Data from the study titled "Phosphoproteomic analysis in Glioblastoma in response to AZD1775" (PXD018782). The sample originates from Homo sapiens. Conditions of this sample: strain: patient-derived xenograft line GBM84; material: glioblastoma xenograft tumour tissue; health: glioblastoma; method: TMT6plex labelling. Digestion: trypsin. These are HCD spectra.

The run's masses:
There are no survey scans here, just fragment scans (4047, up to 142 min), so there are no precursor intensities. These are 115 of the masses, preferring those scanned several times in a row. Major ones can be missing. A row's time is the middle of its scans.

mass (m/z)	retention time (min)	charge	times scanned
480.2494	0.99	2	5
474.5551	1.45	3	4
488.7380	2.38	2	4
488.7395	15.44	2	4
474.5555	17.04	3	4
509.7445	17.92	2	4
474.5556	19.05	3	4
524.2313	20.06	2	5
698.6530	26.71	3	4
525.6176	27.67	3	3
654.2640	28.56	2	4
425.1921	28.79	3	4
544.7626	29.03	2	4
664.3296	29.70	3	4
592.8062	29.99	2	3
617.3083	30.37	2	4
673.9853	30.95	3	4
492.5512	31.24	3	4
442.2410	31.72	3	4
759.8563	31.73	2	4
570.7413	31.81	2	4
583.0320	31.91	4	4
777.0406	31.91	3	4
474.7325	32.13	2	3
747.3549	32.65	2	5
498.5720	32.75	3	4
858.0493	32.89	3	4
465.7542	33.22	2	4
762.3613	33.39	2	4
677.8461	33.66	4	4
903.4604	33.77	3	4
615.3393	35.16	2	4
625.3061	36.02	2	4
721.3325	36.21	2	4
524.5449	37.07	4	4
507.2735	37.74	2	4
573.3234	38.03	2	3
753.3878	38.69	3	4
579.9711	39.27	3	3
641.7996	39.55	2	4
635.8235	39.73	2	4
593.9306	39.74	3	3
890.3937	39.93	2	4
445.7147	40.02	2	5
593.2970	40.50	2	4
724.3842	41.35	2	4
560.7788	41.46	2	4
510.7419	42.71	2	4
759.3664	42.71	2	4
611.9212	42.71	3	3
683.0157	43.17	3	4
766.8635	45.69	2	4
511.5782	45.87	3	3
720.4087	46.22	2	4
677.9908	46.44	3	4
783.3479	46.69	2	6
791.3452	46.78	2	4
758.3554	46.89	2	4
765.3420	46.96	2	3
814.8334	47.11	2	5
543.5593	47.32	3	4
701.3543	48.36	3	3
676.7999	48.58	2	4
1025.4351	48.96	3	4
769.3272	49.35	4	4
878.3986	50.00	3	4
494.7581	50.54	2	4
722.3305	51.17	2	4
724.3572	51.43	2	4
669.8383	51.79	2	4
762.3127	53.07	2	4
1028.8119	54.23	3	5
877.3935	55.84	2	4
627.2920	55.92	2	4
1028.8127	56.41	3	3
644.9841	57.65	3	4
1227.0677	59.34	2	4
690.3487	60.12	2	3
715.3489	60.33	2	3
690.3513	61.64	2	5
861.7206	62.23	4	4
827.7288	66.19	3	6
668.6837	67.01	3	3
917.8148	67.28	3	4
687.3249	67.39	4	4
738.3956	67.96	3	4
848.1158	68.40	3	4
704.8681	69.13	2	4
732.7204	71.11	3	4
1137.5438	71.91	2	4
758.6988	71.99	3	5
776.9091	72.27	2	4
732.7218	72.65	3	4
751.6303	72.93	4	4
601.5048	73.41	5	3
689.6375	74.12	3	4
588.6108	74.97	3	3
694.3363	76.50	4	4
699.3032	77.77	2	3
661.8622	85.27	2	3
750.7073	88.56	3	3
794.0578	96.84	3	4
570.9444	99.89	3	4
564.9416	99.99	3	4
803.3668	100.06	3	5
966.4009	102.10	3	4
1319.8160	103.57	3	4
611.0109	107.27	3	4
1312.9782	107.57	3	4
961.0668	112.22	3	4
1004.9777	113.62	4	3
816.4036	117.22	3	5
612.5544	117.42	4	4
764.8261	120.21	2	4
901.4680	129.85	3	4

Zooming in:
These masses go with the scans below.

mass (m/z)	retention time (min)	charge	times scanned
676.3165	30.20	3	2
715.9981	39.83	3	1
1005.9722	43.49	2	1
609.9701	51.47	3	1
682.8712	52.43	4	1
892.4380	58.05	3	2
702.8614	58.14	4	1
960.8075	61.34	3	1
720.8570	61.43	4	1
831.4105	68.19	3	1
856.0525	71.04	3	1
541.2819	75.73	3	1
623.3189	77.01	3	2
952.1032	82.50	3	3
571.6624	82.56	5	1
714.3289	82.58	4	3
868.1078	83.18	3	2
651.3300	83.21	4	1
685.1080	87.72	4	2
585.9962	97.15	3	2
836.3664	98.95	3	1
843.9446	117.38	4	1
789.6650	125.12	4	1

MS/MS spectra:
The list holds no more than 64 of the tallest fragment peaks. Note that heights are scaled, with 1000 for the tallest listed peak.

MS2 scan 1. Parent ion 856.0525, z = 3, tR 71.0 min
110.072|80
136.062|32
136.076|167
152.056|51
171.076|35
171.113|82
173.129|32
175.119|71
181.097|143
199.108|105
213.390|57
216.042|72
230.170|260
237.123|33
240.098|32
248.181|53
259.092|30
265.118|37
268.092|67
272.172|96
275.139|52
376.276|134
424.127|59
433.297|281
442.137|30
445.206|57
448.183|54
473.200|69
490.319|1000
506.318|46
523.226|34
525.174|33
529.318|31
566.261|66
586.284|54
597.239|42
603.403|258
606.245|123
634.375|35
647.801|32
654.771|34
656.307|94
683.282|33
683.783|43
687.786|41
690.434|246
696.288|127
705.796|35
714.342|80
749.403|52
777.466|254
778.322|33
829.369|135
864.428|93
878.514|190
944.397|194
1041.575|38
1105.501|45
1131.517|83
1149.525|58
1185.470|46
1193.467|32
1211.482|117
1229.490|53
Ions assigned: 376.276 [y1 +K(+229.16)] | 433.297 [y2 +G] | 490.319 [y3 +G] | 603.403 [y4 +L] | 690.434 [y5 +S] | 777.466 [y6 +S] | 878.514 [y7 +T] | 1041.575 [y8 +Y] | 473.200 [b1 +(+229.16)-Y(+79.97)] | 586.284 [b2 +L] | 714.342 [b3 +Q] | 829.369 [b4 +D] | 944.397 [b5 +D] | 1229.490 [b8-H3PO4] | 445.206 [a1] | 171.113 [int(LG)] | 181.097 [int(PT-H2O)] | 199.108 [int(PT)] | 237.123 [int(TY-CO)] | 265.118 [int(TY)] | 136.076 [immonium Y] | 216.042 [immonium Y(ph)] | 230.170 [cleaved tag]
Candidate sequences:
1) (+229.16)-Y(+79.97)LQDDTS(+79.97)DPTYTSSLGGK(+229.16), 80%
2) (+229.16)-Y(+79.97)LQDDT(+79.97)SDPTYTSSLGGK(+229.16), 10%
These differ only in where the modification sits.

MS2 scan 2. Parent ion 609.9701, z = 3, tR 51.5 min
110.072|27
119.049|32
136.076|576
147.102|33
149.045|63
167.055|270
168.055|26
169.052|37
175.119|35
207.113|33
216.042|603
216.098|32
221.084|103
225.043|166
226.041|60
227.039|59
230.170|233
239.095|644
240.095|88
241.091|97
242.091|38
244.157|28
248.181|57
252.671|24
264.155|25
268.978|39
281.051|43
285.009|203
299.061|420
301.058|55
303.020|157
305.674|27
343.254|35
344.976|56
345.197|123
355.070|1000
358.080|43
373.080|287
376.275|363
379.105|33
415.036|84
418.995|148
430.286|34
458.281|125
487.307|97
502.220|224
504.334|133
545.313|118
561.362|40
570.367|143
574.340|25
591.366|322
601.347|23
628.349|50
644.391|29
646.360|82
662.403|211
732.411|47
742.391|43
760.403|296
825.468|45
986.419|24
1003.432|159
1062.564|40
Ions assigned: 376.275 [y1 +K(+229.16)] | 504.334 [y2 +Q] | 252.671 [y2 2+] | 591.366 [y3 +S] | 662.403 [y4 +A] | 825.468 [y5 +Y] | 345.197 [b1 +(+229.16)-D] | 458.281 [b2 +I] | 545.313 [b3 +S] | 646.360 [b4 +T] | 760.403 [b5 +N] | 1003.432 [b6 +Y(+79.97)] | 487.307 [y2-NH3] | 244.157 [y2-NH3 2+] | 574.340 [y3-NH3] | 644.391 [y4-H2O] | 628.349 [b4-H2O] | 742.391 [b5-H2O] | 430.286 [a2] | 732.411 [a5] | 136.076 [immonium Y] | 216.042 [immonium Y(ph)] | 230.170 [cleaved tag]
Candidate sequences:
1) (+229.16)-DISTNY(+79.97)YASQK(+229.16), 99%

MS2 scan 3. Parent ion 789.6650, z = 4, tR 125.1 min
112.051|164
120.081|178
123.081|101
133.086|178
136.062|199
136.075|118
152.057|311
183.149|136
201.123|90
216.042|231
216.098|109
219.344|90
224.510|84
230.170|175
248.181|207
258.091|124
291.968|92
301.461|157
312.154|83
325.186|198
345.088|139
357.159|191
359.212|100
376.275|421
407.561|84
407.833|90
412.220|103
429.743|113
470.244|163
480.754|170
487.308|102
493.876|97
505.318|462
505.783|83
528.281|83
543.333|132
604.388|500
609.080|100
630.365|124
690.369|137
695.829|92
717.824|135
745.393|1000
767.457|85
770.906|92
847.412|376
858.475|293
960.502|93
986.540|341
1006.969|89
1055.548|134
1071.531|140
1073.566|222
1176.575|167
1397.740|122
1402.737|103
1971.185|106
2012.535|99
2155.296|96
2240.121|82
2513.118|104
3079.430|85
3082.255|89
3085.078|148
Ions assigned: 376.275 [y1 +K(+229.16)] | 505.318 [y2 +E] | 604.388 [y3 +V] | 847.412 [y4 +Y(+79.97)] | 960.502 [y5 +L] | 480.754 [y5 2+] | 1176.575 [y7 +SE] | 1402.737 [y9 +IL] | 359.212 [b1 +(+229.16)-E] | 543.333 [b3 +AL] | 630.365 [b4 +S] | 745.393 [b5 +D] | 858.475 [b6 +L] | 986.540 [b7 +Q] | 1073.566 [b8 +S] | 1397.740 [b11 +PLN] | 487.308 [y2-H2O] | 1071.531 [y6-H2O] | 1055.548 [b8-H2O] | 201.123 [int(LS)] | 216.098 [int(QS)] | 258.091 [int(PC(+57.02))] | 325.186 [int(PLN)] | 357.159 [int(PC(+57.02)V)] | 412.220 [int(SPLN)] | 470.244 [int(PC(+57.02)VI)] | 136.075 [immonium Y] | 216.042 [immonium Y(ph)] | 230.170 [cleaved tag]
Candidate sequences:
1) (+229.16)-EALSDLQSPLNPC(+57.02)VILSELY(+79.97)VEK(+229.16), 99%

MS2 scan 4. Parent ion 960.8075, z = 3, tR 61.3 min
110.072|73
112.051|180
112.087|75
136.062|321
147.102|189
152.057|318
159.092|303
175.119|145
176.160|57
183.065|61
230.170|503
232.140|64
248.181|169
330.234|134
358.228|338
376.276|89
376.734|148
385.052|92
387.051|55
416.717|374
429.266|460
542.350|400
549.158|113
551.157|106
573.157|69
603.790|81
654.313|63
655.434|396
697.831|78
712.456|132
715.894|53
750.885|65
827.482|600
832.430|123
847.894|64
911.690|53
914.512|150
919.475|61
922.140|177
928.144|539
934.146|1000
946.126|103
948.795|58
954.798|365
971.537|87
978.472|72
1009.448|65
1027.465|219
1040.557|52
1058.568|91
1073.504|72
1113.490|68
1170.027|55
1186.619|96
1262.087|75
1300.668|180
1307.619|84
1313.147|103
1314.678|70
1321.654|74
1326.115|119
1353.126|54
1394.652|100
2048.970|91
Ions assigned: 175.119 [y1 +R] | 232.140 [y2 +G] | 832.430 [y4 +K(+229.16)Y(+79.97)] | 416.717 [y4 2+] | 603.790 [y8 2+] | 1307.619 [y9 +T] | 654.313 [y9 2+] | 1394.652 [y10 +S] | 697.831 [y10 2+] | 847.894 [y12 2+ +NW] | 1027.465 [y16 2+] | 1113.490 [y18 2+ +GD] | 1170.027 [y19 2+ +L] | 1262.087 [y21 2+ +AL] | 358.228 [b1 +(+229.16)-Q] | 429.266 [b2 +A] | 542.350 [b3 +L] | 655.434 [b4 +L] | 712.456 [b5 +G] | 827.482 [b6 +D] | 914.512 [b7 +S] | 971.537 [b8 +G] | 1058.568 [b9 +S] | 1186.619 [b10 +Q] | 1300.668 [b11 +N] | 2048.970 [b18] | 1040.557 [b9-H2O] | 330.234 [a1] | 928.144 [parent-H3PO4 3+] | 954.798 [parent-H2O 3+] | 112.087 [immonium R-NH3] | 159.092 [immonium W] | 230.170 [cleaved tag]
Candidate sequences:
1) (+229.16)-QALLGDSGSQNWSTGTTDK(+229.16)Y(+79.97)GR, 99%

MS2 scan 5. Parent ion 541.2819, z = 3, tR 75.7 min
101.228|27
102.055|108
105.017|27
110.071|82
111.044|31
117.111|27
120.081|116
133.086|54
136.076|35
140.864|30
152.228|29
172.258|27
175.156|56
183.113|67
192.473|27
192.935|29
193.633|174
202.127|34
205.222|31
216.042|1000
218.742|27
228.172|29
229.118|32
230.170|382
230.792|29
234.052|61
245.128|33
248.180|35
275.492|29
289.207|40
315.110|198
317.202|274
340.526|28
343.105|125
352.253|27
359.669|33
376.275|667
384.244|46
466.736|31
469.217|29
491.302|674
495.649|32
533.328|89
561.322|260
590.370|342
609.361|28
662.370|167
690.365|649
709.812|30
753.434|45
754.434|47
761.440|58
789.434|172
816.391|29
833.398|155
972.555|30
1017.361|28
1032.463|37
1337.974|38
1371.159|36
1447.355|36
Ions assigned: 376.275 [y1 +K(+229.16)] | 491.302 [y2 +D] | 590.370 [y3 +V] | 833.398 [y4 +Y(+79.97)] | 466.736 [y5 2+ +V] | 317.202 [b1 +(+229.16)-S] | 561.322 [b3 +PF] | 690.365 [b4 +E] | 789.434 [b5 +V] | 1032.463 [b6 +Y(+79.97)] | 289.207 [a1] | 533.328 [a3] | 662.370 [a4] | 761.440 [a5] | 229.118 [int(EV)] | 245.128 [int(PF)] | 315.110 [int(VY(+79.97)-CO)] | 343.105 [int(VY(+79.97))] | 102.055 [immonium E] | 120.081 [immonium F] | 136.076 [immonium Y] | 216.042 [immonium Y(ph)] | 230.170 [cleaved tag]
Candidate sequences:
1) (+229.16)-SPFEVY(+79.97)VDK(+229.16), 99%

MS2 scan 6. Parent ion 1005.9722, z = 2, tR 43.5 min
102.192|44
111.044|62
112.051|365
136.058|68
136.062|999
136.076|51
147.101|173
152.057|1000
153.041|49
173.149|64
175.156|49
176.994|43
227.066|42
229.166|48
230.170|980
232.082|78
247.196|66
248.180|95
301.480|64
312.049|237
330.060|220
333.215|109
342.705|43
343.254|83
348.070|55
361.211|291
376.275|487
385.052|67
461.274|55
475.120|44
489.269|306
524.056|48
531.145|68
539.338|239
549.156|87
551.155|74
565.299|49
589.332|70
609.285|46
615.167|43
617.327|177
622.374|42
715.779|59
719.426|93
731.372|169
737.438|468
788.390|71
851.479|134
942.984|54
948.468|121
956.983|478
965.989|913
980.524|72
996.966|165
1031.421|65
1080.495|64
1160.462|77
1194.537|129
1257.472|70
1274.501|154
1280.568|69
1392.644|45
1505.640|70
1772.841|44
Ions assigned: 376.275 [y1 +K(+229.16)] | 539.338 [y2 +Y] | 737.438 [y4 +PT] | 851.479 [y5 +N] | 980.524 [y6 +E] | 1280.568 [y8 +GY(+79.97)] | 361.211 [b1 +(+229.16)-M] | 489.269 [b2 +Q] | 617.327 [b3 +Q] | 731.372 [b4 +N] | 788.390 [b5 +G] | 1031.421 [b6 +Y(+79.97)] | 1160.462 [b7 +E] | 1274.501 [b8 +N] | 622.374 [y3-H2O] | 719.426 [y4-H2O] | 1505.640 [y10-NH3] | 1257.472 [b8-NH3] | 333.215 [a1] | 461.274 [a2] | 589.332 [a3] | 956.983 [parent-H3PO4 2+] | 996.966 [parent-H2O 2+] | 136.076 [immonium Y] | 230.170 [cleaved tag]
Candidate sequences:
1) (+229.16)-MQQNGY(+79.97)ENPTYK(+229.16), 99%

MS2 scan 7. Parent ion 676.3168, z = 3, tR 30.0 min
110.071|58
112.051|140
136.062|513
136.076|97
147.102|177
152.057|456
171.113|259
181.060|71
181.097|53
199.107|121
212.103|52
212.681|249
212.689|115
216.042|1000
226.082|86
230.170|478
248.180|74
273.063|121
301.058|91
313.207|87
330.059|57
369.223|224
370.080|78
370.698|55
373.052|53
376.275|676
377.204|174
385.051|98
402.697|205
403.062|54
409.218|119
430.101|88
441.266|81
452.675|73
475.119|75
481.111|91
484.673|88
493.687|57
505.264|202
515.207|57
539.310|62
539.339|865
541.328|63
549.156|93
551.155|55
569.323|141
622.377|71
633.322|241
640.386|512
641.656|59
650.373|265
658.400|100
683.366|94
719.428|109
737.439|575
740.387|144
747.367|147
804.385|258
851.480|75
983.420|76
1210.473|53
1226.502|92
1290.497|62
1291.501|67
Compared with scan 6, the neutral mass is about 16.00 Da heavier. The peaks in common include that scan's y1, y2, y4 and y5. Moved by the same mass: that scan's b1 to 377.204, b2 to 505.264, b3 to 633.322, b4 to 747.367, b5 to 804.385.
Ions assigned: 376.275 [y1 +K(+229.16)] | 539.339 [y2 +Y] | 640.386 [y3 +T] | 737.439 [y4 +P] | 369.223 [y4 2+] | 851.480 [y5 +N] | 377.204 [b1 +(+229.16)-M(+15.99)] | 505.264 [b2 +Q] | 633.322 [b3 +Q] | 747.367 [b4 +N] | 804.385 [b5 +G] | 1290.497 [b8 +Y(+79.97)EN] | 622.377 [y3-H2O] | 719.428 [y4-H2O] | 441.266 [b2-CH4SO] | 569.323 [b3-CH4SO] | 683.366 [b4-CH4SO] | 740.387 [b5-CH4SO] | 983.420 [b6-CH4SO] | 1226.502 [b8-CH4SO] | 430.101 [int(GY(+79.97)E)] | 136.076 [immonium Y] | 216.042 [immonium Y(ph)] | 230.170 [cleaved tag] | 1291.501 [b8 iso1]
Candidate sequences:
1) (+229.16)-M(+15.99)QQNGY(+79.97)ENPTYK(+229.16), 99%

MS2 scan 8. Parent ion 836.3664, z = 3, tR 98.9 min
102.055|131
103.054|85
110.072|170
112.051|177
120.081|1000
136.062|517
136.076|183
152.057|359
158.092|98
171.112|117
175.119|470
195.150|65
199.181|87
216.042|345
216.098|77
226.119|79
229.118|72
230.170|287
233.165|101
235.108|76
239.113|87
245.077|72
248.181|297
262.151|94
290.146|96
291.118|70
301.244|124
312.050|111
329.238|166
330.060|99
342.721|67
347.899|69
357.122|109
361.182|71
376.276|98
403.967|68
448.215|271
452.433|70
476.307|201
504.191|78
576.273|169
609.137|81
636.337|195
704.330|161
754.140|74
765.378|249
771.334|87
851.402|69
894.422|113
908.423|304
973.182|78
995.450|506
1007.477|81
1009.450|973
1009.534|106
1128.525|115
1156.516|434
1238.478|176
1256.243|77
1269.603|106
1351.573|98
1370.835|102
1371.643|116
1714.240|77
Ions assigned: 175.119 [y1 +R] | 290.146 [y2 +D] | 361.182 [y3 +A] | 448.215 [y4 +S] | 576.273 [y5 +Q] | 704.330 [y6 +Q] | 851.402 [y7 +F] | 908.423 [y8 +G] | 995.450 [y9 +S] | 1238.478 [y10 +Y(+79.97)] | 1351.573 [y11 +L] | 329.238 [b1 +(+229.16)-V] | 476.307 [b2 +F] | 636.337 [b3 +C(+57.02)] | 765.378 [b4 +E] | 894.422 [b5 +E] | 1009.450 [b6 +D] | 1156.516 [b7 +F] | 1269.603 [b8 +L] | 158.092 [y1-NH3] | 216.098 [y4-NH3 2+] | 301.244 [a1] | 1128.525 [a7] | 245.077 [int(ED)] | 357.122 [int(LY(+79.97))] | 504.191 [int(FLY(+79.97))] | 102.055 [immonium E] | 120.081 [immonium F] | 136.076 [immonium Y] | 216.042 [immonium Y(ph)] | 230.170 [cleaved tag]
Candidate sequences:
1) (+229.16)-VFC(+57.02)EEDFLY(+79.97)SGFQQSADR, 99%

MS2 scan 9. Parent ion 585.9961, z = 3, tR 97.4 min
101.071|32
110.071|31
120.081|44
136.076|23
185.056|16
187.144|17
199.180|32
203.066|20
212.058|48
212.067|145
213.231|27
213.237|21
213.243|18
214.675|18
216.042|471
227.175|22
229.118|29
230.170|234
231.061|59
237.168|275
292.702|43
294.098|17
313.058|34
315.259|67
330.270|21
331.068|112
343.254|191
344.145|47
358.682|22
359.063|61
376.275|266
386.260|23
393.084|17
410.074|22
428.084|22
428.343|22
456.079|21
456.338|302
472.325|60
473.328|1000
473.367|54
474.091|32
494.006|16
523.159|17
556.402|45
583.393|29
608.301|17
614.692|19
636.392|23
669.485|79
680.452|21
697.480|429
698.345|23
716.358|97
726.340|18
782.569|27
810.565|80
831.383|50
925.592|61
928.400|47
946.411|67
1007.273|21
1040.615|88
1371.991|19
Ions assigned: 376.275 [y1 +K(+229.16)] | 473.328 [y2 +P] | 237.168 [y2 2+] | 716.358 [y3 +Y(+79.97)] | 358.682 [y3 2+] | 831.383 [y4 +D] | 946.411 [y5 +D] | 343.254 [b1 +(+229.16)-I] | 456.338 [b2 +I] | 697.480 [b4 +QL] | 810.565 [b5 +L] | 925.592 [b6 +D] | 1040.615 [b7 +D] | 698.345 [y3-H2O] | 928.400 [y5-H2O] | 680.452 [b4-NH3] | 315.259 [a1] | 428.343 [a2] | 556.402 [a3] | 669.485 [a4] | 782.569 [a5] | 199.180 [int(LL-CO)] | 203.066 [int(DD-CO)] | 227.175 [int(LL)] | 229.118 [int(LD)] | 231.061 [int(DD)] | 331.068 [int(DY(+79.97)-CO)] | 344.145 [int(LDD)] | 359.063 [int(DY(+79.97))] | 474.091 [int(DDY(+79.97))] | 101.071 [immonium Q] | 136.076 [immonium Y] | 216.042 [immonium Y(ph)] | 230.170 [cleaved tag]
Candidate sequences:
1) (+229.16)-IIQLLDDY(+79.97)PK(+229.16), 99%

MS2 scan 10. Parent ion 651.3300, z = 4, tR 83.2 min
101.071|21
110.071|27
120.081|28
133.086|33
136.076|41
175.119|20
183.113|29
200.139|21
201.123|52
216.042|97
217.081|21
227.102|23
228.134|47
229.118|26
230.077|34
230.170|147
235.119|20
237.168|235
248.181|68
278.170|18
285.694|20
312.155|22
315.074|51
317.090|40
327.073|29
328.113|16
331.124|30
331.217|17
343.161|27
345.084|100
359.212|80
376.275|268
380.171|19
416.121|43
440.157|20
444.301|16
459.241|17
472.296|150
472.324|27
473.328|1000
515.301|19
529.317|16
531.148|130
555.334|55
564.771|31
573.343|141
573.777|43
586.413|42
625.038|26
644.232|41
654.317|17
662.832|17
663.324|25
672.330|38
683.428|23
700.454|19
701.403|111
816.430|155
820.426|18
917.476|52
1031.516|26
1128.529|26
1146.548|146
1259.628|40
Ions assigned: 376.275 [y1 +K(+229.16)] | 473.328 [y2 +P] | 237.168 [y2 2+] | 586.413 [y3 +L] | 700.454 [y4 +N] | 359.212 [b1 +(+229.16)-E] | 472.296 [b2 +I] | 573.343 [b3 +T] | 701.403 [b4 +Q] | 816.430 [b5 +D] | 917.476 [b6 +T] | 1031.516 [b7 +N] | 1146.548 [b8 +D] | 1259.628 [b9 +I] | 683.428 [y4-NH3] | 555.334 [b3-H2O] | 1128.529 [b8-H2O] | 331.217 [a1] | 444.301 [a2] | 200.139 [int(LN-CO)] | 201.123 [int(DI-CO)] | 217.081 [int(DT)] | 228.134 [int(LN)] | 229.118 [int(DI)] | 230.077 [int(ND)] | 315.074 [int(Y(+79.97)A)] | 317.090 [int(TY(+79.97)-CO)] | 327.073 [int(TY(+79.97)-H2O)] | 331.124 [int(DTN)] | 343.161 [int(NDI)] | 345.084 [int(TY(+79.97))] | 416.121 [int(TY(+79.97)A)] | 531.148 [int(TY(+79.97)AD)] | 101.071 [immonium Q] | 136.076 [immonium Y] | 216.042 [immonium Y(ph)] | 230.170 [cleaved tag]
Candidate sequences:
1) (+229.16)-EITQDTNDITY(+79.97)ADLNLPK(+229.16), 85%
2) (+229.16)-EITQDTNDIT(+79.97)YADLNLPK(+229.16), 10%
These differ only in where the modification sits.

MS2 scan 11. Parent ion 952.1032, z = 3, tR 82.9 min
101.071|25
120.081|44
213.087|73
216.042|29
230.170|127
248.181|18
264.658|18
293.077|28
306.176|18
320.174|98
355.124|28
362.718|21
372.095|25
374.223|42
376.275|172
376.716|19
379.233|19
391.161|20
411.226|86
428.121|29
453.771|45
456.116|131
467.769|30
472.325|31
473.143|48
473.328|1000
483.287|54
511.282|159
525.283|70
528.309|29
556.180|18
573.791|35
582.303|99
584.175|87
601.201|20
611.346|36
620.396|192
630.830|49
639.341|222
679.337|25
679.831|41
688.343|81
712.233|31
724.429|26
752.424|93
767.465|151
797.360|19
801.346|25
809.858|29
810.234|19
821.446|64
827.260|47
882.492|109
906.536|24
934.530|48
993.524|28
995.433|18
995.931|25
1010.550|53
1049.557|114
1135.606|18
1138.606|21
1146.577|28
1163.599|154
Ions assigned: 376.275 [y1 +K(+229.16)] | 473.328 [y2 +P] | 620.396 [y3 +F] | 767.465 [y4 +F] | 882.492 [y5 +D] | 1010.550 [y6 +Q] | 1138.606 [y7 +Q] | 797.360 [y10 2+ +PDY(+79.97)] | 374.223 [b2 +(+229.16)-GS] | 511.282 [b3 +H] | 639.341 [b4 +Q] | 320.174 [b4 2+] | 752.424 [b5 +I] | 376.716 [b5 2+] | 993.524 [y6-NH3] | 821.446 [b6-H3PO4] | 411.226 [b6-H3PO4 2+] | 934.530 [b7-H3PO4] | 467.769 [b7-H3PO4 2+] | 1049.557 [b8-H3PO4] | 525.283 [b8-H3PO4 2+] | 1163.599 [b9-H3PO4] | 582.303 [b9-H3PO4 2+] | 630.830 [b10-H3PO4 2+] | 688.343 [b11-H3PO4 2+] | 809.858 [b12-H3PO4 2+] | 995.433 [b15-H3PO4 2+] | 483.287 [a3] | 611.346 [a4] | 724.429 [a5] | 213.087 [int(PD)] | 372.095 [int(Y(+79.97)Q)] | 391.161 [int(QDF)] | 456.116 [int(PDY(+79.97))] | 584.175 [int(PDY(+79.97)Q)] | 712.233 [int(PDY(+79.97)QQ)] | 827.260 [int(PDY(+79.97)QQD)] | 101.071 [immonium Q] | 120.081 [immonium F] | 216.042 [immonium Y(ph)] | 230.170 [cleaved tag] | 995.931 [b15-H3PO4 2+ iso1]
Candidate sequences:
1) (+229.16)-GSHQIS(+79.97)LDNPDY(+79.97)QQDFFPK(+229.16), 99%

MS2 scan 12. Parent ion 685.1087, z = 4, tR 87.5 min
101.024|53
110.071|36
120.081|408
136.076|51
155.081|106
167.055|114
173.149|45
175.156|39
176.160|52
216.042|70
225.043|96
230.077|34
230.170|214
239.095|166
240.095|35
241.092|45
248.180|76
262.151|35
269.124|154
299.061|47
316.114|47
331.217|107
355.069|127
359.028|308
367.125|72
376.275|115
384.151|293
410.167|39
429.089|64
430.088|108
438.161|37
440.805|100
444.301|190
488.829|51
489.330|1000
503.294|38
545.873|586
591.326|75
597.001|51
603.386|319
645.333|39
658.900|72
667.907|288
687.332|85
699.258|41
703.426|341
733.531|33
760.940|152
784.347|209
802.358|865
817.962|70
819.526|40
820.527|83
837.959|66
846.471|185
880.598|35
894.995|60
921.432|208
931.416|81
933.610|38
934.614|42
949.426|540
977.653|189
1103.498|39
Ions assigned: 376.275 [y1 +K(+229.16)] | 733.531 [y2 +K(+229.16)] | 880.598 [y3 +F] | 440.805 [y3 2+] | 977.653 [y4 +P] | 489.330 [y4 2+] | 545.873 [y5 2+ +L] | 603.386 [y6 2+ +D] | 667.907 [y7 2+ +E] | 703.426 [y8 2+ +A] | 760.940 [y9 2+ +D] | 817.962 [y10 2+ +N] | 846.471 [y11 2+ +G] | 894.995 [y12 2+ +P] | 597.001 [y12 3+] | 331.217 [b1 +(+229.16)-T] | 444.301 [b2 +L] | 687.332 [b3 +Y(+79.97)] | 802.358 [b4 +D] | 949.426 [b5 +F] | 1103.498 [b7 +PG] | 658.900 [y7-H2O 2+] | 837.959 [y11-NH3 2+] | 784.347 [b4-H2O] | 931.416 [b5-H2O] | 921.432 [a5] | 155.081 [int(PG)] | 230.077 [int(ND)] | 269.124 [int(PGN)] | 316.114 [int(DAE)] | 384.151 [int(PGND)] | 120.081 [immonium F] | 136.076 [immonium Y] | 216.042 [immonium Y(ph)] | 230.170 [cleaved tag]
Candidate sequences:
1) (+229.16)-TLY(+79.97)DFPGNDAEDLPFK(+229.16)K(+229.16), 99%

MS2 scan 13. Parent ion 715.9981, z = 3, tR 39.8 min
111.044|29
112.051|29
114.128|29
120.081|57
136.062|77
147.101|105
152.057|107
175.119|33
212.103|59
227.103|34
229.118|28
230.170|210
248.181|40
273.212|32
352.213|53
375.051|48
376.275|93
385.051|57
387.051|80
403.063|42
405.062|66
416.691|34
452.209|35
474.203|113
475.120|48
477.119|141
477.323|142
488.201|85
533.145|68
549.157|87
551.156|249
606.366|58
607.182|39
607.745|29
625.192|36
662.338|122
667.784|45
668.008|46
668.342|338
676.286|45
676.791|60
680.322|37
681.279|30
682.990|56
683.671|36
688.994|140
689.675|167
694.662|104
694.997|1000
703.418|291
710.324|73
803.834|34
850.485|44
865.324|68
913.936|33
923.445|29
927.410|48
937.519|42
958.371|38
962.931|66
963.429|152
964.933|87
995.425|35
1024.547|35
Ions assigned: 376.275 [y1 +K(+229.16)] | 477.323 [y2 +T] | 606.366 [y3 +E] | 703.418 [y4 +P] | 352.213 [y4 2+] | 850.485 [y5 +F] | 937.519 [y6 +S] | 1024.547 [y7 +S] | 488.201 [b5 2+] | 958.371 [b5-NH3] | 273.212 [a1] | 694.662 [parent-CH4SO 3+] | 710.324 [parent-NH3 3+] | 120.081 [immonium F] | 230.170 [cleaved tag]
Candidate sequences:
1) (+229.16)-AC(+57.02)Y(+79.97)RDM(+15.99)SSFPETK(+229.16), 99%

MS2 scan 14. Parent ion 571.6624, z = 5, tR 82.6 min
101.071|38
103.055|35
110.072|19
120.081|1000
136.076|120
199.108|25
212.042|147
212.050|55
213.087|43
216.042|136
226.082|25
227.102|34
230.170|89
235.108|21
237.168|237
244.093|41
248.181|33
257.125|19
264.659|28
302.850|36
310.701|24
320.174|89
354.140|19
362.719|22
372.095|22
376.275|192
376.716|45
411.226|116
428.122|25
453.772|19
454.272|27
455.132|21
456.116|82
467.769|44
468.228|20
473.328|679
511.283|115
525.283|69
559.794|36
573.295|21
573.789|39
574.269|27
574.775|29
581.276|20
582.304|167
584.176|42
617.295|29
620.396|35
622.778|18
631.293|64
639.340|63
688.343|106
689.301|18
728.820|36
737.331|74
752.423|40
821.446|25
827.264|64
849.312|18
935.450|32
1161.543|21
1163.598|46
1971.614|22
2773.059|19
Same neutral mass as scan 11, at another charge and at about the same time. Shared peaks include scan 11's b3, b4, b4 2+, b5, b5 2+, y1, y2 and y3.
Ions assigned: 376.275 [y1 +K(+229.16)] | 473.328 [y2 +P] | 237.168 [y2 2+] | 620.396 [y3 +F] | 310.701 [y3 2+] | 511.283 [b3 +(+229.16)-GSH] | 639.340 [b4 +Q] | 320.174 [b4 2+] | 752.423 [b5 +I] | 376.716 [b5 2+] | 574.269 [b8 2+ +S(+79.97)LD] | 631.293 [b9 2+ +N] | 737.331 [b11 2+ +PD] | 821.446 [b6-H3PO4] | 411.226 [b6-H3PO4 2+] | 467.769 [b7-H3PO4 2+] | 525.283 [b8-H3PO4 2+] | 1163.598 [b9-H3PO4] | 582.304 [b9-H3PO4 2+] | 622.778 [b9-NH3 2+] | 688.343 [b11-H3PO4 2+] | 728.820 [b11-NH3 2+] | 213.087 [int(PD)] | 244.093 [int(QD)] | 257.125 [int(QQ)] | 372.095 [int(Y(+79.97)Q)] | 456.116 [int(PDY(+79.97))] | 584.176 [int(PDY(+79.97)Q)] | 827.264 [int(PDY(+79.97)QQD)] | 101.071 [immonium Q] | 110.072 [immonium H] | 120.081 [immonium F] | 136.076 [immonium Y] | 216.042 [immonium Y(ph)] | 230.170 [cleaved tag] | 574.775 [b8 2+ iso1]
Candidate sequences:
1) (+229.16)-GSHQIS(+79.97)LDNPDY(+79.97)QQDFFPK(+229.16), 99%

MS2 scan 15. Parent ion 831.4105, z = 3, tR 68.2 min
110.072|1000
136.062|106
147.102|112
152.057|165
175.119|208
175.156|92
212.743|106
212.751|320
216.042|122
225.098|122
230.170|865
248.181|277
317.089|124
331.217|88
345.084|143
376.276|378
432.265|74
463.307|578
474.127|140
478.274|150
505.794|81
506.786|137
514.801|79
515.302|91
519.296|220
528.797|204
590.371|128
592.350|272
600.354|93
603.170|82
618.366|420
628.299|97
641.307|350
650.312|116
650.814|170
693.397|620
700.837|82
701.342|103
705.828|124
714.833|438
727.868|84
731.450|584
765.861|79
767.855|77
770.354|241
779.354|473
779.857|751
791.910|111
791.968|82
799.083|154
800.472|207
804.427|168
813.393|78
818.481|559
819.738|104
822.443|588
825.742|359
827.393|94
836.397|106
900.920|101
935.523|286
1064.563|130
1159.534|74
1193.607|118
Ions assigned: 376.276 [y1 +K(+229.16)] | 463.307 [y2 +S] | 592.350 [y3 +E] | 693.397 [y4 +T] | 822.443 [y5 +E] | 935.523 [y6 +I] | 1064.563 [y7 +E] | 1193.607 [y8 +E] | 331.217 [b1 +(+229.16)-T] | 432.265 [b2 +T] | 519.296 [b3 +S] | 618.366 [b4 +V] | 731.450 [b5 +I] | 818.481 [b6 +S] | 478.274 [b7 2+ +H] | 528.797 [b8 2+ +T] | 650.312 [b9 2+ +Y(+79.97)] | 714.833 [b10 2+ +E] | 779.354 [b11 2+ +E] | 804.427 [y5-H2O] | 600.354 [b4-H2O] | 800.472 [b6-H2O] | 641.307 [b9-H2O 2+] | 705.828 [b10-H2O 2+] | 770.354 [b11-H2O 2+] | 590.371 [a4] | 825.742 [parent-NH3 3+] | 225.098 [int(SH)] | 317.089 [int(TY(+79.97)-CO)] | 345.084 [int(TY(+79.97))] | 474.127 [int(TY(+79.97)E)] | 603.170 [int(TY(+79.97)EE)] | 110.072 [immonium H] | 216.042 [immonium Y(ph)] | 230.170 [cleaved tag] | 650.814 [b9 2+ iso1] | 779.857 [b11 2+ iso1]
Candidate sequences:
1) (+229.16)-TTSVISHTY(+79.97)EEIETESK(+229.16), 99%

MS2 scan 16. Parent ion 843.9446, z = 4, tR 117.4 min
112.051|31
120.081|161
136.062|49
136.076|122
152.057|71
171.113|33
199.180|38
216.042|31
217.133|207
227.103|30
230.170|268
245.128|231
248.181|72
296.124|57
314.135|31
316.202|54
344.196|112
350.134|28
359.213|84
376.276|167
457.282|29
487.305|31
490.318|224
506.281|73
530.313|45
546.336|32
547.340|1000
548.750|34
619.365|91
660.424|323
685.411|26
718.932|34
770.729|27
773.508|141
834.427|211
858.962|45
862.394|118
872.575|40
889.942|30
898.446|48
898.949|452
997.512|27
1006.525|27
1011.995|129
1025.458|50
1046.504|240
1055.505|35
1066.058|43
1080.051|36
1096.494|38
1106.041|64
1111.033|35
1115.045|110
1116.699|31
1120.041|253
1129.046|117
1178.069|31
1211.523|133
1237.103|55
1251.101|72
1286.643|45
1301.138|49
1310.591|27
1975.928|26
Ions assigned: 376.276 [y1 +K(+229.16)] | 490.318 [y2 +N] | 547.340 [y3 +G] | 660.424 [y4 +L] | 773.508 [y5 +I] | 872.575 [y6 +V] | 1116.699 [y8 +PF] | 359.213 [b1 +(+229.16)-E] | 506.281 [b2 +F] | 619.365 [b3 +I] | 862.394 [b4 +Y(+79.97)] | 1025.458 [b5 +Y] | 1096.494 [b6 +A] | 1211.523 [b7 +D] | 1310.591 [b8 +V] | 834.427 [b9 2+ +K(+229.16)] | 898.949 [b10 2+ +E] | 1011.995 [b12 2+ +PE] | 1055.505 [b13 2+ +S] | 1129.046 [b14 2+ +F] | 1251.101 [b16 2+ +PF] | 530.313 [y3-NH3] | 889.942 [b10-H2O 2+] | 1046.504 [b13-H2O 2+] | 1120.041 [b14-H2O 2+] | 171.113 [int(LG)] | 217.133 [int(FP-CO)] | 227.103 [int(EP)] | 245.128 [int(FP)] | 296.124 [int(PES-H2O)] | 314.135 [int(PES)] | 344.196 [int(PFV)] | 350.134 [int(YAD)] | 457.282 [int(PFVI)] | 487.305 [int(K(+229.16)E)] | 120.081 [immonium F] | 136.076 [immonium Y] | 216.042 [immonium Y(ph)] | 230.170 [cleaved tag]
Candidate sequences:
1) (+229.16)-EFIY(+79.97)YADVK(+229.16)EPESFPFVILGNK(+229.16), 90%

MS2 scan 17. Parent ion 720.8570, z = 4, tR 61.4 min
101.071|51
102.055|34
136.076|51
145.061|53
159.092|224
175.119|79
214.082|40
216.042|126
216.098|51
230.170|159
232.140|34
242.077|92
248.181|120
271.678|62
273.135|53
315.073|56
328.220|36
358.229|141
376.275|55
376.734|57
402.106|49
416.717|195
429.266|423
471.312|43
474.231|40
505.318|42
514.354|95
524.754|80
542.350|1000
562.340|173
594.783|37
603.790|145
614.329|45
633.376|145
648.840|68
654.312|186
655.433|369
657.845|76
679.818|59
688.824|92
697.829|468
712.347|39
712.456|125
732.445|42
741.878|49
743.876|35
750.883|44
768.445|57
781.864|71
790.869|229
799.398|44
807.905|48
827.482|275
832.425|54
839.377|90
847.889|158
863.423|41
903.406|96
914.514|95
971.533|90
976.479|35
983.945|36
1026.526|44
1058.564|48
Same neutral mass as scan 4, in a different charge state and at about the same time. Shared peaks include scan 4's y1, y2, y4, y4 2+, y8 2+, y9 2+, y10 2+ and y12 2+.
Ions assigned: 175.119 [y1 +R] | 232.140 [y2 +G] | 832.425 [y4 +K(+229.16)Y(+79.97)] | 416.717 [y4 2+] | 474.231 [y5 2+ +D] | 524.754 [y6 2+ +T] | 603.790 [y8 2+ +GT] | 654.312 [y9 2+ +T] | 697.829 [y10 2+ +S] | 790.869 [y11 2+ +W] | 847.889 [y12 2+ +N] | 983.945 [y15 2+ +GSQ] | 358.229 [b1 +(+229.16)-Q] | 429.266 [b2 +A] | 542.350 [b3 +L] | 655.433 [b4 +L] | 712.456 [b5 +G] | 827.482 [b6 +D] | 914.514 [b7 +S] | 971.533 [b8 +G] | 1058.564 [b9 +S] | 594.783 [y8-H2O 2+] | 688.824 [y10-H2O 2+] | 781.864 [y11-H2O 2+] | 839.377 [y12-NH3 2+] | 903.406 [y13-NH3 2+] | 514.354 [a3] | 145.061 [int(SG)] | 216.098 [int(SQ)] | 101.071 [immonium Q] | 136.076 [immonium Y] | 159.092 [immonium W] | 216.042 [immonium Y(ph)] | 230.170 [cleaved tag]
Candidate sequences:
1) (+229.16)-QALLGDSGSQNWSTGTTDK(+229.16)Y(+79.97)GR, 99%

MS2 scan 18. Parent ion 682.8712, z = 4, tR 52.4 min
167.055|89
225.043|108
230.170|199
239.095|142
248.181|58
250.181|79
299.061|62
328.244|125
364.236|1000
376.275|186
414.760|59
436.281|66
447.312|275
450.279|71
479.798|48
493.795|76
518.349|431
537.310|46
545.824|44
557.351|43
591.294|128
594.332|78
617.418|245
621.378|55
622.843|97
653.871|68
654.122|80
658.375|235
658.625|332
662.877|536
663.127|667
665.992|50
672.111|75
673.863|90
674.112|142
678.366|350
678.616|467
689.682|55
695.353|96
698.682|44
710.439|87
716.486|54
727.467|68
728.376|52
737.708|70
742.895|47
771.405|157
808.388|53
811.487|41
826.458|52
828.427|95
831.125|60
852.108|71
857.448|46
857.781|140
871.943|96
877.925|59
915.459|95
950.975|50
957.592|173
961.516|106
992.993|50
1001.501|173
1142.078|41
Ions assigned: 376.275 [y1 +K(+229.16)] | 447.312 [y2 +A] | 518.349 [y3 +A] | 617.418 [y4 +V] | 716.486 [y5 +V] | 957.592 [y8 +PGS] | 557.351 [y9 2+ +R] | 621.378 [y10 2+ +Q] | 742.895 [y11 2+ +Y(+79.97)] | 771.405 [y12 2+ +G] | 828.427 [y13 2+ +N] | 871.943 [y14 2+ +S] | 915.459 [y15 2+ +S] | 950.975 [y16 2+ +A] | 1001.501 [y17 2+ +T] | 250.181 [b2 2+ +(+229.16)-LR] | 727.467 [b4 +LD] | 364.236 [b4 2+] | 414.760 [b5 2+ +T] | 450.279 [b6 2+ +A] | 493.795 [b7 2+ +S] | 537.310 [b8 2+ +S] | 594.332 [b9 2+ +N] | 622.843 [b10 2+ +G] | 808.388 [b12 2+ +Y(+79.97)Q] | 591.294 [b13 3+ +R] | 737.708 [b18 3+] | 992.993 [y17-NH3 2+] | 710.439 [b4-NH3] | 811.487 [b5-NH3] | 877.925 [b13-NH3 2+] | 658.375 [parent-H3PO4 4+] | 678.366 [parent-H2O 4+] | 678.616 [parent-NH3 4+] | 230.170 [cleaved tag] | 658.625 [parent-H3PO4 4+ iso1]
Candidate sequences:
1) (+229.16)-LRLDTASSNGY(+79.97)QRPGSVVAAK(+229.16), 99%

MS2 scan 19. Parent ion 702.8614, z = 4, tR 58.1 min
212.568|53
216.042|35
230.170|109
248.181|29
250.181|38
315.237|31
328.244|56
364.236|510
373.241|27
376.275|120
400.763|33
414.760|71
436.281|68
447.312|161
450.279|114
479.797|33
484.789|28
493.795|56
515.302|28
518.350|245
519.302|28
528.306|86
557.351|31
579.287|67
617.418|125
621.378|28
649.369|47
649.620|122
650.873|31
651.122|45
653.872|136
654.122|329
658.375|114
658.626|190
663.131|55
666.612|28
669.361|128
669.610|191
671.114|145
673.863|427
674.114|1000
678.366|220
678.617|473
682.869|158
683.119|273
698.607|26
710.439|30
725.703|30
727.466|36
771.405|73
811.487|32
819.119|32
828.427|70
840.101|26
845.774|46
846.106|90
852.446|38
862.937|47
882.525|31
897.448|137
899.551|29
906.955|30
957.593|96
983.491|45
Relative to scan 18, this peptide measures about 79.96 Da heavier. Shared peaks include scan 18's y2, y3, y4, y8, y9 2+, y10 2+, y12 2+ and y13 2+.
Ions assigned: 376.275 [y1 +K(+229.16)] | 447.312 [y2 +A] | 518.350 [y3 +A] | 617.418 [y4 +V] | 957.593 [y8] | 557.351 [y9 2+ +R] | 621.378 [y10 2+ +Q] | 771.405 [y12 2+ +GY(+79.97)] | 828.427 [y13 2+ +N] | 250.181 [b2 2+ +(+229.16)-LR] | 727.466 [b4 +LD] | 364.236 [b4 2+] | 414.760 [b5 2+ +T] | 899.551 [b6 +A] | 450.279 [b6 2+] | 493.795 [b7 2+ +S] | 862.937 [y14-H3PO4 2+] | 710.439 [b4-NH3] | 811.487 [b5-NH3] | 882.525 [b6-NH3] | 484.789 [b7-H2O 2+] | 528.306 [b8-H3PO4 2+] | 678.366 [parent-H3PO4 4+] | 698.607 [parent-NH3 4+] | 216.042 [immonium Y(ph)] | 230.170 [cleaved tag] | 678.617 [parent-H3PO4 4+ iso1]
Candidate sequences:
1) (+229.16)-LRLDTASS(+79.97)NGY(+79.97)QRPGSVVAAK(+229.16), 80%
2) (+229.16)-LRLDTAS(+79.97)SNGY(+79.97)QRPGSVVAAK(+229.16), 20%
These differ only in where the modification sits.

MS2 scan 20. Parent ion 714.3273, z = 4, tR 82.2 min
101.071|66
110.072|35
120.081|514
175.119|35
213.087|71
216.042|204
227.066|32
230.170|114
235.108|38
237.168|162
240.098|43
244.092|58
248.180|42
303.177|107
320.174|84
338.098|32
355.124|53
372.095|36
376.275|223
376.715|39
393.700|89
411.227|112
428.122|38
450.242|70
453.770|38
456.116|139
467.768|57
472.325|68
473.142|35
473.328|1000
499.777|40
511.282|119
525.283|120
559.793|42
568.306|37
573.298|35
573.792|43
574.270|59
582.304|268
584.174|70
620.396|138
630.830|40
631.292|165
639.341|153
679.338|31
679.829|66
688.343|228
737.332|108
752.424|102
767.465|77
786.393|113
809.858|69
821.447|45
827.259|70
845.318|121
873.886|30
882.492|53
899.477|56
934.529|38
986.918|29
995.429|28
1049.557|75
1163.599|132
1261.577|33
Same neutral mass as scan 14, in a different charge state and at about the same time. The peaks in common include that scan's b5 2+, b8 2+, b9 2+, b11 2+, y1, y2, y2 2+ and y3.
Ions assigned: 376.275 [y1 +K(+229.16)] | 473.328 [y2 +P] | 237.168 [y2 2+] | 620.396 [y3 +F] | 767.465 [y4 +F] | 882.492 [y5 +D] | 511.282 [b3 +(+229.16)-GSH] | 639.341 [b4 +Q] | 320.174 [b4 2+] | 752.424 [b5 +I] | 376.715 [b5 2+] | 574.270 [b8 2+ +S(+79.97)LD] | 1261.577 [b9 +N] | 631.292 [b9 2+] | 737.332 [b11 2+ +PD] | 821.447 [b6-H3PO4] | 411.227 [b6-H3PO4 2+] | 934.529 [b7-H3PO4] | 467.768 [b7-H3PO4 2+] | 1049.557 [b8-H3PO4] | 525.283 [b8-H3PO4 2+] | 1163.599 [b9-H3PO4] | 582.304 [b9-H3PO4 2+] | 630.830 [b10-H3PO4 2+] | 688.343 [b11-H3PO4 2+] | 809.858 [b12-H3PO4 2+] | 873.886 [b13-H3PO4 2+] | 995.429 [b15-H3PO4 2+] | 213.087 [int(PD)] | 244.092 [int(QD)] | 372.095 [int(Y(+79.97)Q)] | 456.116 [int(PDY(+79.97))] | 584.174 [int(PDY(+79.97)Q)] | 827.259 [int(PDY(+79.97)QQD)] | 101.071 [immonium Q] | 110.072 [immonium H] | 120.081 [immonium F] | 216.042 [immonium Y(ph)] | 230.170 [cleaved tag]
Candidate sequences:
1) (+229.16)-GSHQIS(+79.97)LDNPDY(+79.97)QQDFFPK(+229.16), 99%

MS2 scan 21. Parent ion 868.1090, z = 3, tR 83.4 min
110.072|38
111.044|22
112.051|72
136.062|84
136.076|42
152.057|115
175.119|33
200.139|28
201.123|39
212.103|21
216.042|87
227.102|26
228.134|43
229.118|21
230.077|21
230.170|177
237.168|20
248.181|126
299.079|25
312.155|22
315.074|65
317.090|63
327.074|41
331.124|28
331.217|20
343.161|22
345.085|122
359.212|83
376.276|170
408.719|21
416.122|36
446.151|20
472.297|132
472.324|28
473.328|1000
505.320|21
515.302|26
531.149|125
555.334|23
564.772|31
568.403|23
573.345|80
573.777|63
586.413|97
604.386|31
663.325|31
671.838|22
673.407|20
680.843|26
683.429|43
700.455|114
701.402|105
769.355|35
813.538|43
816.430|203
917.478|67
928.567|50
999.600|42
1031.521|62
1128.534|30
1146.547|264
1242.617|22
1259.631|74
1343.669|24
The same neutral mass as scan 10, at another charge and at about the same time. Recurring here: that scan's b7, b8, b9, y1, y2, y2 2+, y3 and y4.
Ions assigned: 376.276 [y1 +K(+229.16)] | 473.328 [y2 +P] | 237.168 [y2 2+] | 586.413 [y3 +L] | 700.455 [y4 +N] | 813.538 [y5 +L] | 928.567 [y6 +D] | 999.600 [y7 +A] | 1343.669 [y9 +TY(+79.97)] | 359.212 [b1 +(+229.16)-E] | 472.297 [b2 +I] | 573.345 [b3 +T] | 701.402 [b4 +Q] | 816.430 [b5 +D] | 917.478 [b6 +T] | 1031.521 [b7 +N] | 1146.547 [b8 +D] | 1259.631 [b9 +I] | 568.403 [y3-H2O] | 683.429 [y4-NH3] | 555.334 [b3-H2O] | 1128.534 [b8-H2O] | 331.217 [a1] | 673.407 [a4] | 200.139 [int(LN-CO)] | 201.123 [int(DI-CO)] | 228.134 [int(LN)] | 229.118 [int(DI)] | 230.077 [int(ND)] | 315.074 [int(Y(+79.97)A)] | 317.090 [int(TY(+79.97)-CO)] | 327.074 [int(TY(+79.97)-H2O)] | 331.124 [int(DTN)] | 343.161 [int(NDI)] | 345.085 [int(TY(+79.97))] | 416.122 [int(TY(+79.97)A)] | 446.151 [int(DTND)] | 531.149 [int(TY(+79.97)AD)] | 136.076 [immonium Y] | 216.042 [immonium Y(ph)] | 230.170 [cleaved tag]
Candidate sequences:
1) (+229.16)-EITQDTNDITY(+79.97)ADLNLPK(+229.16), 95%

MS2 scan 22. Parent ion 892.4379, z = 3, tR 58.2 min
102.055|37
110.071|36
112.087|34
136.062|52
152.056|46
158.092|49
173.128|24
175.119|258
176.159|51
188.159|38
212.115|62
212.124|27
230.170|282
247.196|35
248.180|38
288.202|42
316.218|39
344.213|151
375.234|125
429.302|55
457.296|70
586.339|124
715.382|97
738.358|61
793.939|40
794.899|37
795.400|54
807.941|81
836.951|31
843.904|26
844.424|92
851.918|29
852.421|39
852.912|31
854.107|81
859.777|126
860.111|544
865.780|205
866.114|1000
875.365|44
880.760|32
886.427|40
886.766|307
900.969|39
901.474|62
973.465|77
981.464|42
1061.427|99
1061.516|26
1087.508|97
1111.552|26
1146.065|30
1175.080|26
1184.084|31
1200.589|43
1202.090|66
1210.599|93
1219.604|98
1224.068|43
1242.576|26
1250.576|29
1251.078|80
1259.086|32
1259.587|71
Ions assigned: 175.119 [y1 +R] | 288.202 [y2 +L] | 375.234 [y3 +S] | 875.365 [y6 +Y(+79.97)QE] | 1061.427 [y8 +GE] | 738.358 [y10 2+ +GK(+229.16)] | 794.899 [y11 2+ +L] | 851.918 [y12 2+ +N] | 344.213 [b1 +(+229.16)-N] | 457.296 [b2 +L] | 586.339 [b3 +E] | 715.382 [b4 +E] | 844.424 [b5 +E] | 973.465 [b6 +E] | 1087.508 [b7 +N] | 1200.589 [b8 +L] | 807.941 [b10 2+ +GK(+229.16)] | 900.969 [b12 2+ +GE] | 158.092 [y1-NH3] | 1242.576 [b17-NH3 2+] | 316.218 [a1] | 429.302 [a2] | 859.777 [parent-H3PO4 3+] | 886.427 [parent-H2O 3+] | 886.766 [parent-NH3 3+] | 102.055 [immonium E] | 112.087 [immonium R-NH3] | 230.170 [cleaved tag] | 795.400 [y11 2+ iso1] | 852.421 [y12 2+ iso1] | 901.474 [b12 2+ iso1]
Candidate sequences:
1) (+229.16)-NLEEEENLGK(+229.16)GEY(+79.97)QESLR, 99%

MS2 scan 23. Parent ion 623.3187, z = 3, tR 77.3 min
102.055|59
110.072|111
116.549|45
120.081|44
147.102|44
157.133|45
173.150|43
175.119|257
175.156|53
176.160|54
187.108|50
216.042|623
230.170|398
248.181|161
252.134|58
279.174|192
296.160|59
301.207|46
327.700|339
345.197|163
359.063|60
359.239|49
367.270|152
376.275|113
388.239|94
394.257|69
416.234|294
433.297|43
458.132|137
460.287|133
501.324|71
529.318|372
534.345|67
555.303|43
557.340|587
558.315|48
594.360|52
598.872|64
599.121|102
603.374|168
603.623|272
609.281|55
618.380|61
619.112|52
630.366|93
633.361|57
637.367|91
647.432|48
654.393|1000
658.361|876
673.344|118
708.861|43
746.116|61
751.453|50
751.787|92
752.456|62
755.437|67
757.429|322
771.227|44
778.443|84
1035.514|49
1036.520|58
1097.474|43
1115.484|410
Ions assigned: 175.119 [y1 +R] | 359.239 [y3 +AL] | 460.287 [y4 +T] | 557.340 [y5 +P] | 279.174 [y5 2+] | 654.393 [y6 +P] | 327.700 [y6 2+] | 345.197 [b1 +(+229.16)-D] | 416.234 [b2 +A] | 529.318 [b3 +L] | 658.361 [b4 +E] | 757.429 [b5 +V] | 1115.484 [b7 +Y(+79.97)D] | 637.367 [y6-NH3] | 1097.474 [b7-H2O] | 388.239 [a2] | 501.324 [a3] | 630.366 [a4] | 296.160 [int(PPT)] | 359.063 [int(Y(+79.97)D)] | 458.132 [int(VY(+79.97)D)] | 102.055 [immonium E] | 216.042 [immonium Y(ph)] | 230.170 [cleaved tag]
Candidate sequences:
1) (+229.16)-DALEVY(+79.97)DVPPTALR, 99%
Another precursor seems to contribute: (+229.16)-QLFHPEQLITGK(+229.16), 3+, precursor 623.71. Ions: 376.275 [y1] | 433.297 [y2] | 534.345 [y3] | 618.380 [b3] | 647.432 [y4] | 755.437 [b4]

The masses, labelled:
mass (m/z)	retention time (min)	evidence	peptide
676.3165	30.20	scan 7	(+229.16)-M(+15.99)QQNGY(+79.97)ENPTYK(+229.16)
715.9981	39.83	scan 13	(+229.16)-AC(+57.02)Y(+79.97)RDM(+15.99)SSFPETK(+229.16)
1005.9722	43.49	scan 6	(+229.16)-MQQNGY(+79.97)ENPTYK(+229.16)
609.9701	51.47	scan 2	(+229.16)-DISTNY(+79.97)YASQK(+229.16)
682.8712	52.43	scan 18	(+229.16)-LRLDTASSNGY(+79.97)QRPGSVVAAK(+229.16)
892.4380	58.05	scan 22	(+229.16)-NLEEEENLGK(+229.16)GEY(+79.97)QESLR
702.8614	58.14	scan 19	(+229.16)-LRLDTASS(+79.97)NGY(+79.97)QRPGSVVAAK(+229.16) (site uncertain)
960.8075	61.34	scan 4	(+229.16)-QALLGDSGSQNWSTGTTDK(+229.16)Y(+79.97)GR
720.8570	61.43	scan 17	(+229.16)-QALLGDSGSQNWSTGTTDK(+229.16)Y(+79.97)GR
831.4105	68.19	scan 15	(+229.16)-TTSVISHTY(+79.97)EEIETESK(+229.16)
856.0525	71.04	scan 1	(+229.16)-Y(+79.97)LQDDTS(+79.97)DPTYTSSLGGK(+229.16) (site uncertain)
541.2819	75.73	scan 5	(+229.16)-SPFEVY(+79.97)VDK(+229.16)
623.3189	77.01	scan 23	(+229.16)-DALEVY(+79.97)DVPPTALR
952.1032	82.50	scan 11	(+229.16)-GSHQIS(+79.97)LDNPDY(+79.97)QQDFFPK(+229.16)
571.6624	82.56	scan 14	(+229.16)-GSHQIS(+79.97)LDNPDY(+79.97)QQDFFPK(+229.16)
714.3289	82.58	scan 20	(+229.16)-GSHQIS(+79.97)LDNPDY(+79.97)QQDFFPK(+229.16)
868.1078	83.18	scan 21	(+229.16)-EITQDTNDITY(+79.97)ADLNLPK(+229.16)
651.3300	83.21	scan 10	(+229.16)-EITQDTNDITY(+79.97)ADLNLPK(+229.16) (site uncertain)
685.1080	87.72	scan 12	(+229.16)-TLY(+79.97)DFPGNDAEDLPFK(+229.16)K(+229.16)
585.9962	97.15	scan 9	(+229.16)-IIQLLDDY(+79.97)PK(+229.16)
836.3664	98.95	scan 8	(+229.16)-VFC(+57.02)EEDFLY(+79.97)SGFQQSADR
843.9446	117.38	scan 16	(+229.16)-EFIY(+79.97)YADVK(+229.16)EPESFPFVILGNK(+229.16)
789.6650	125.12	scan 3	(+229.16)-EALSDLQSPLNPC(+57.02)VILSELY(+79.97)VEK(+229.16)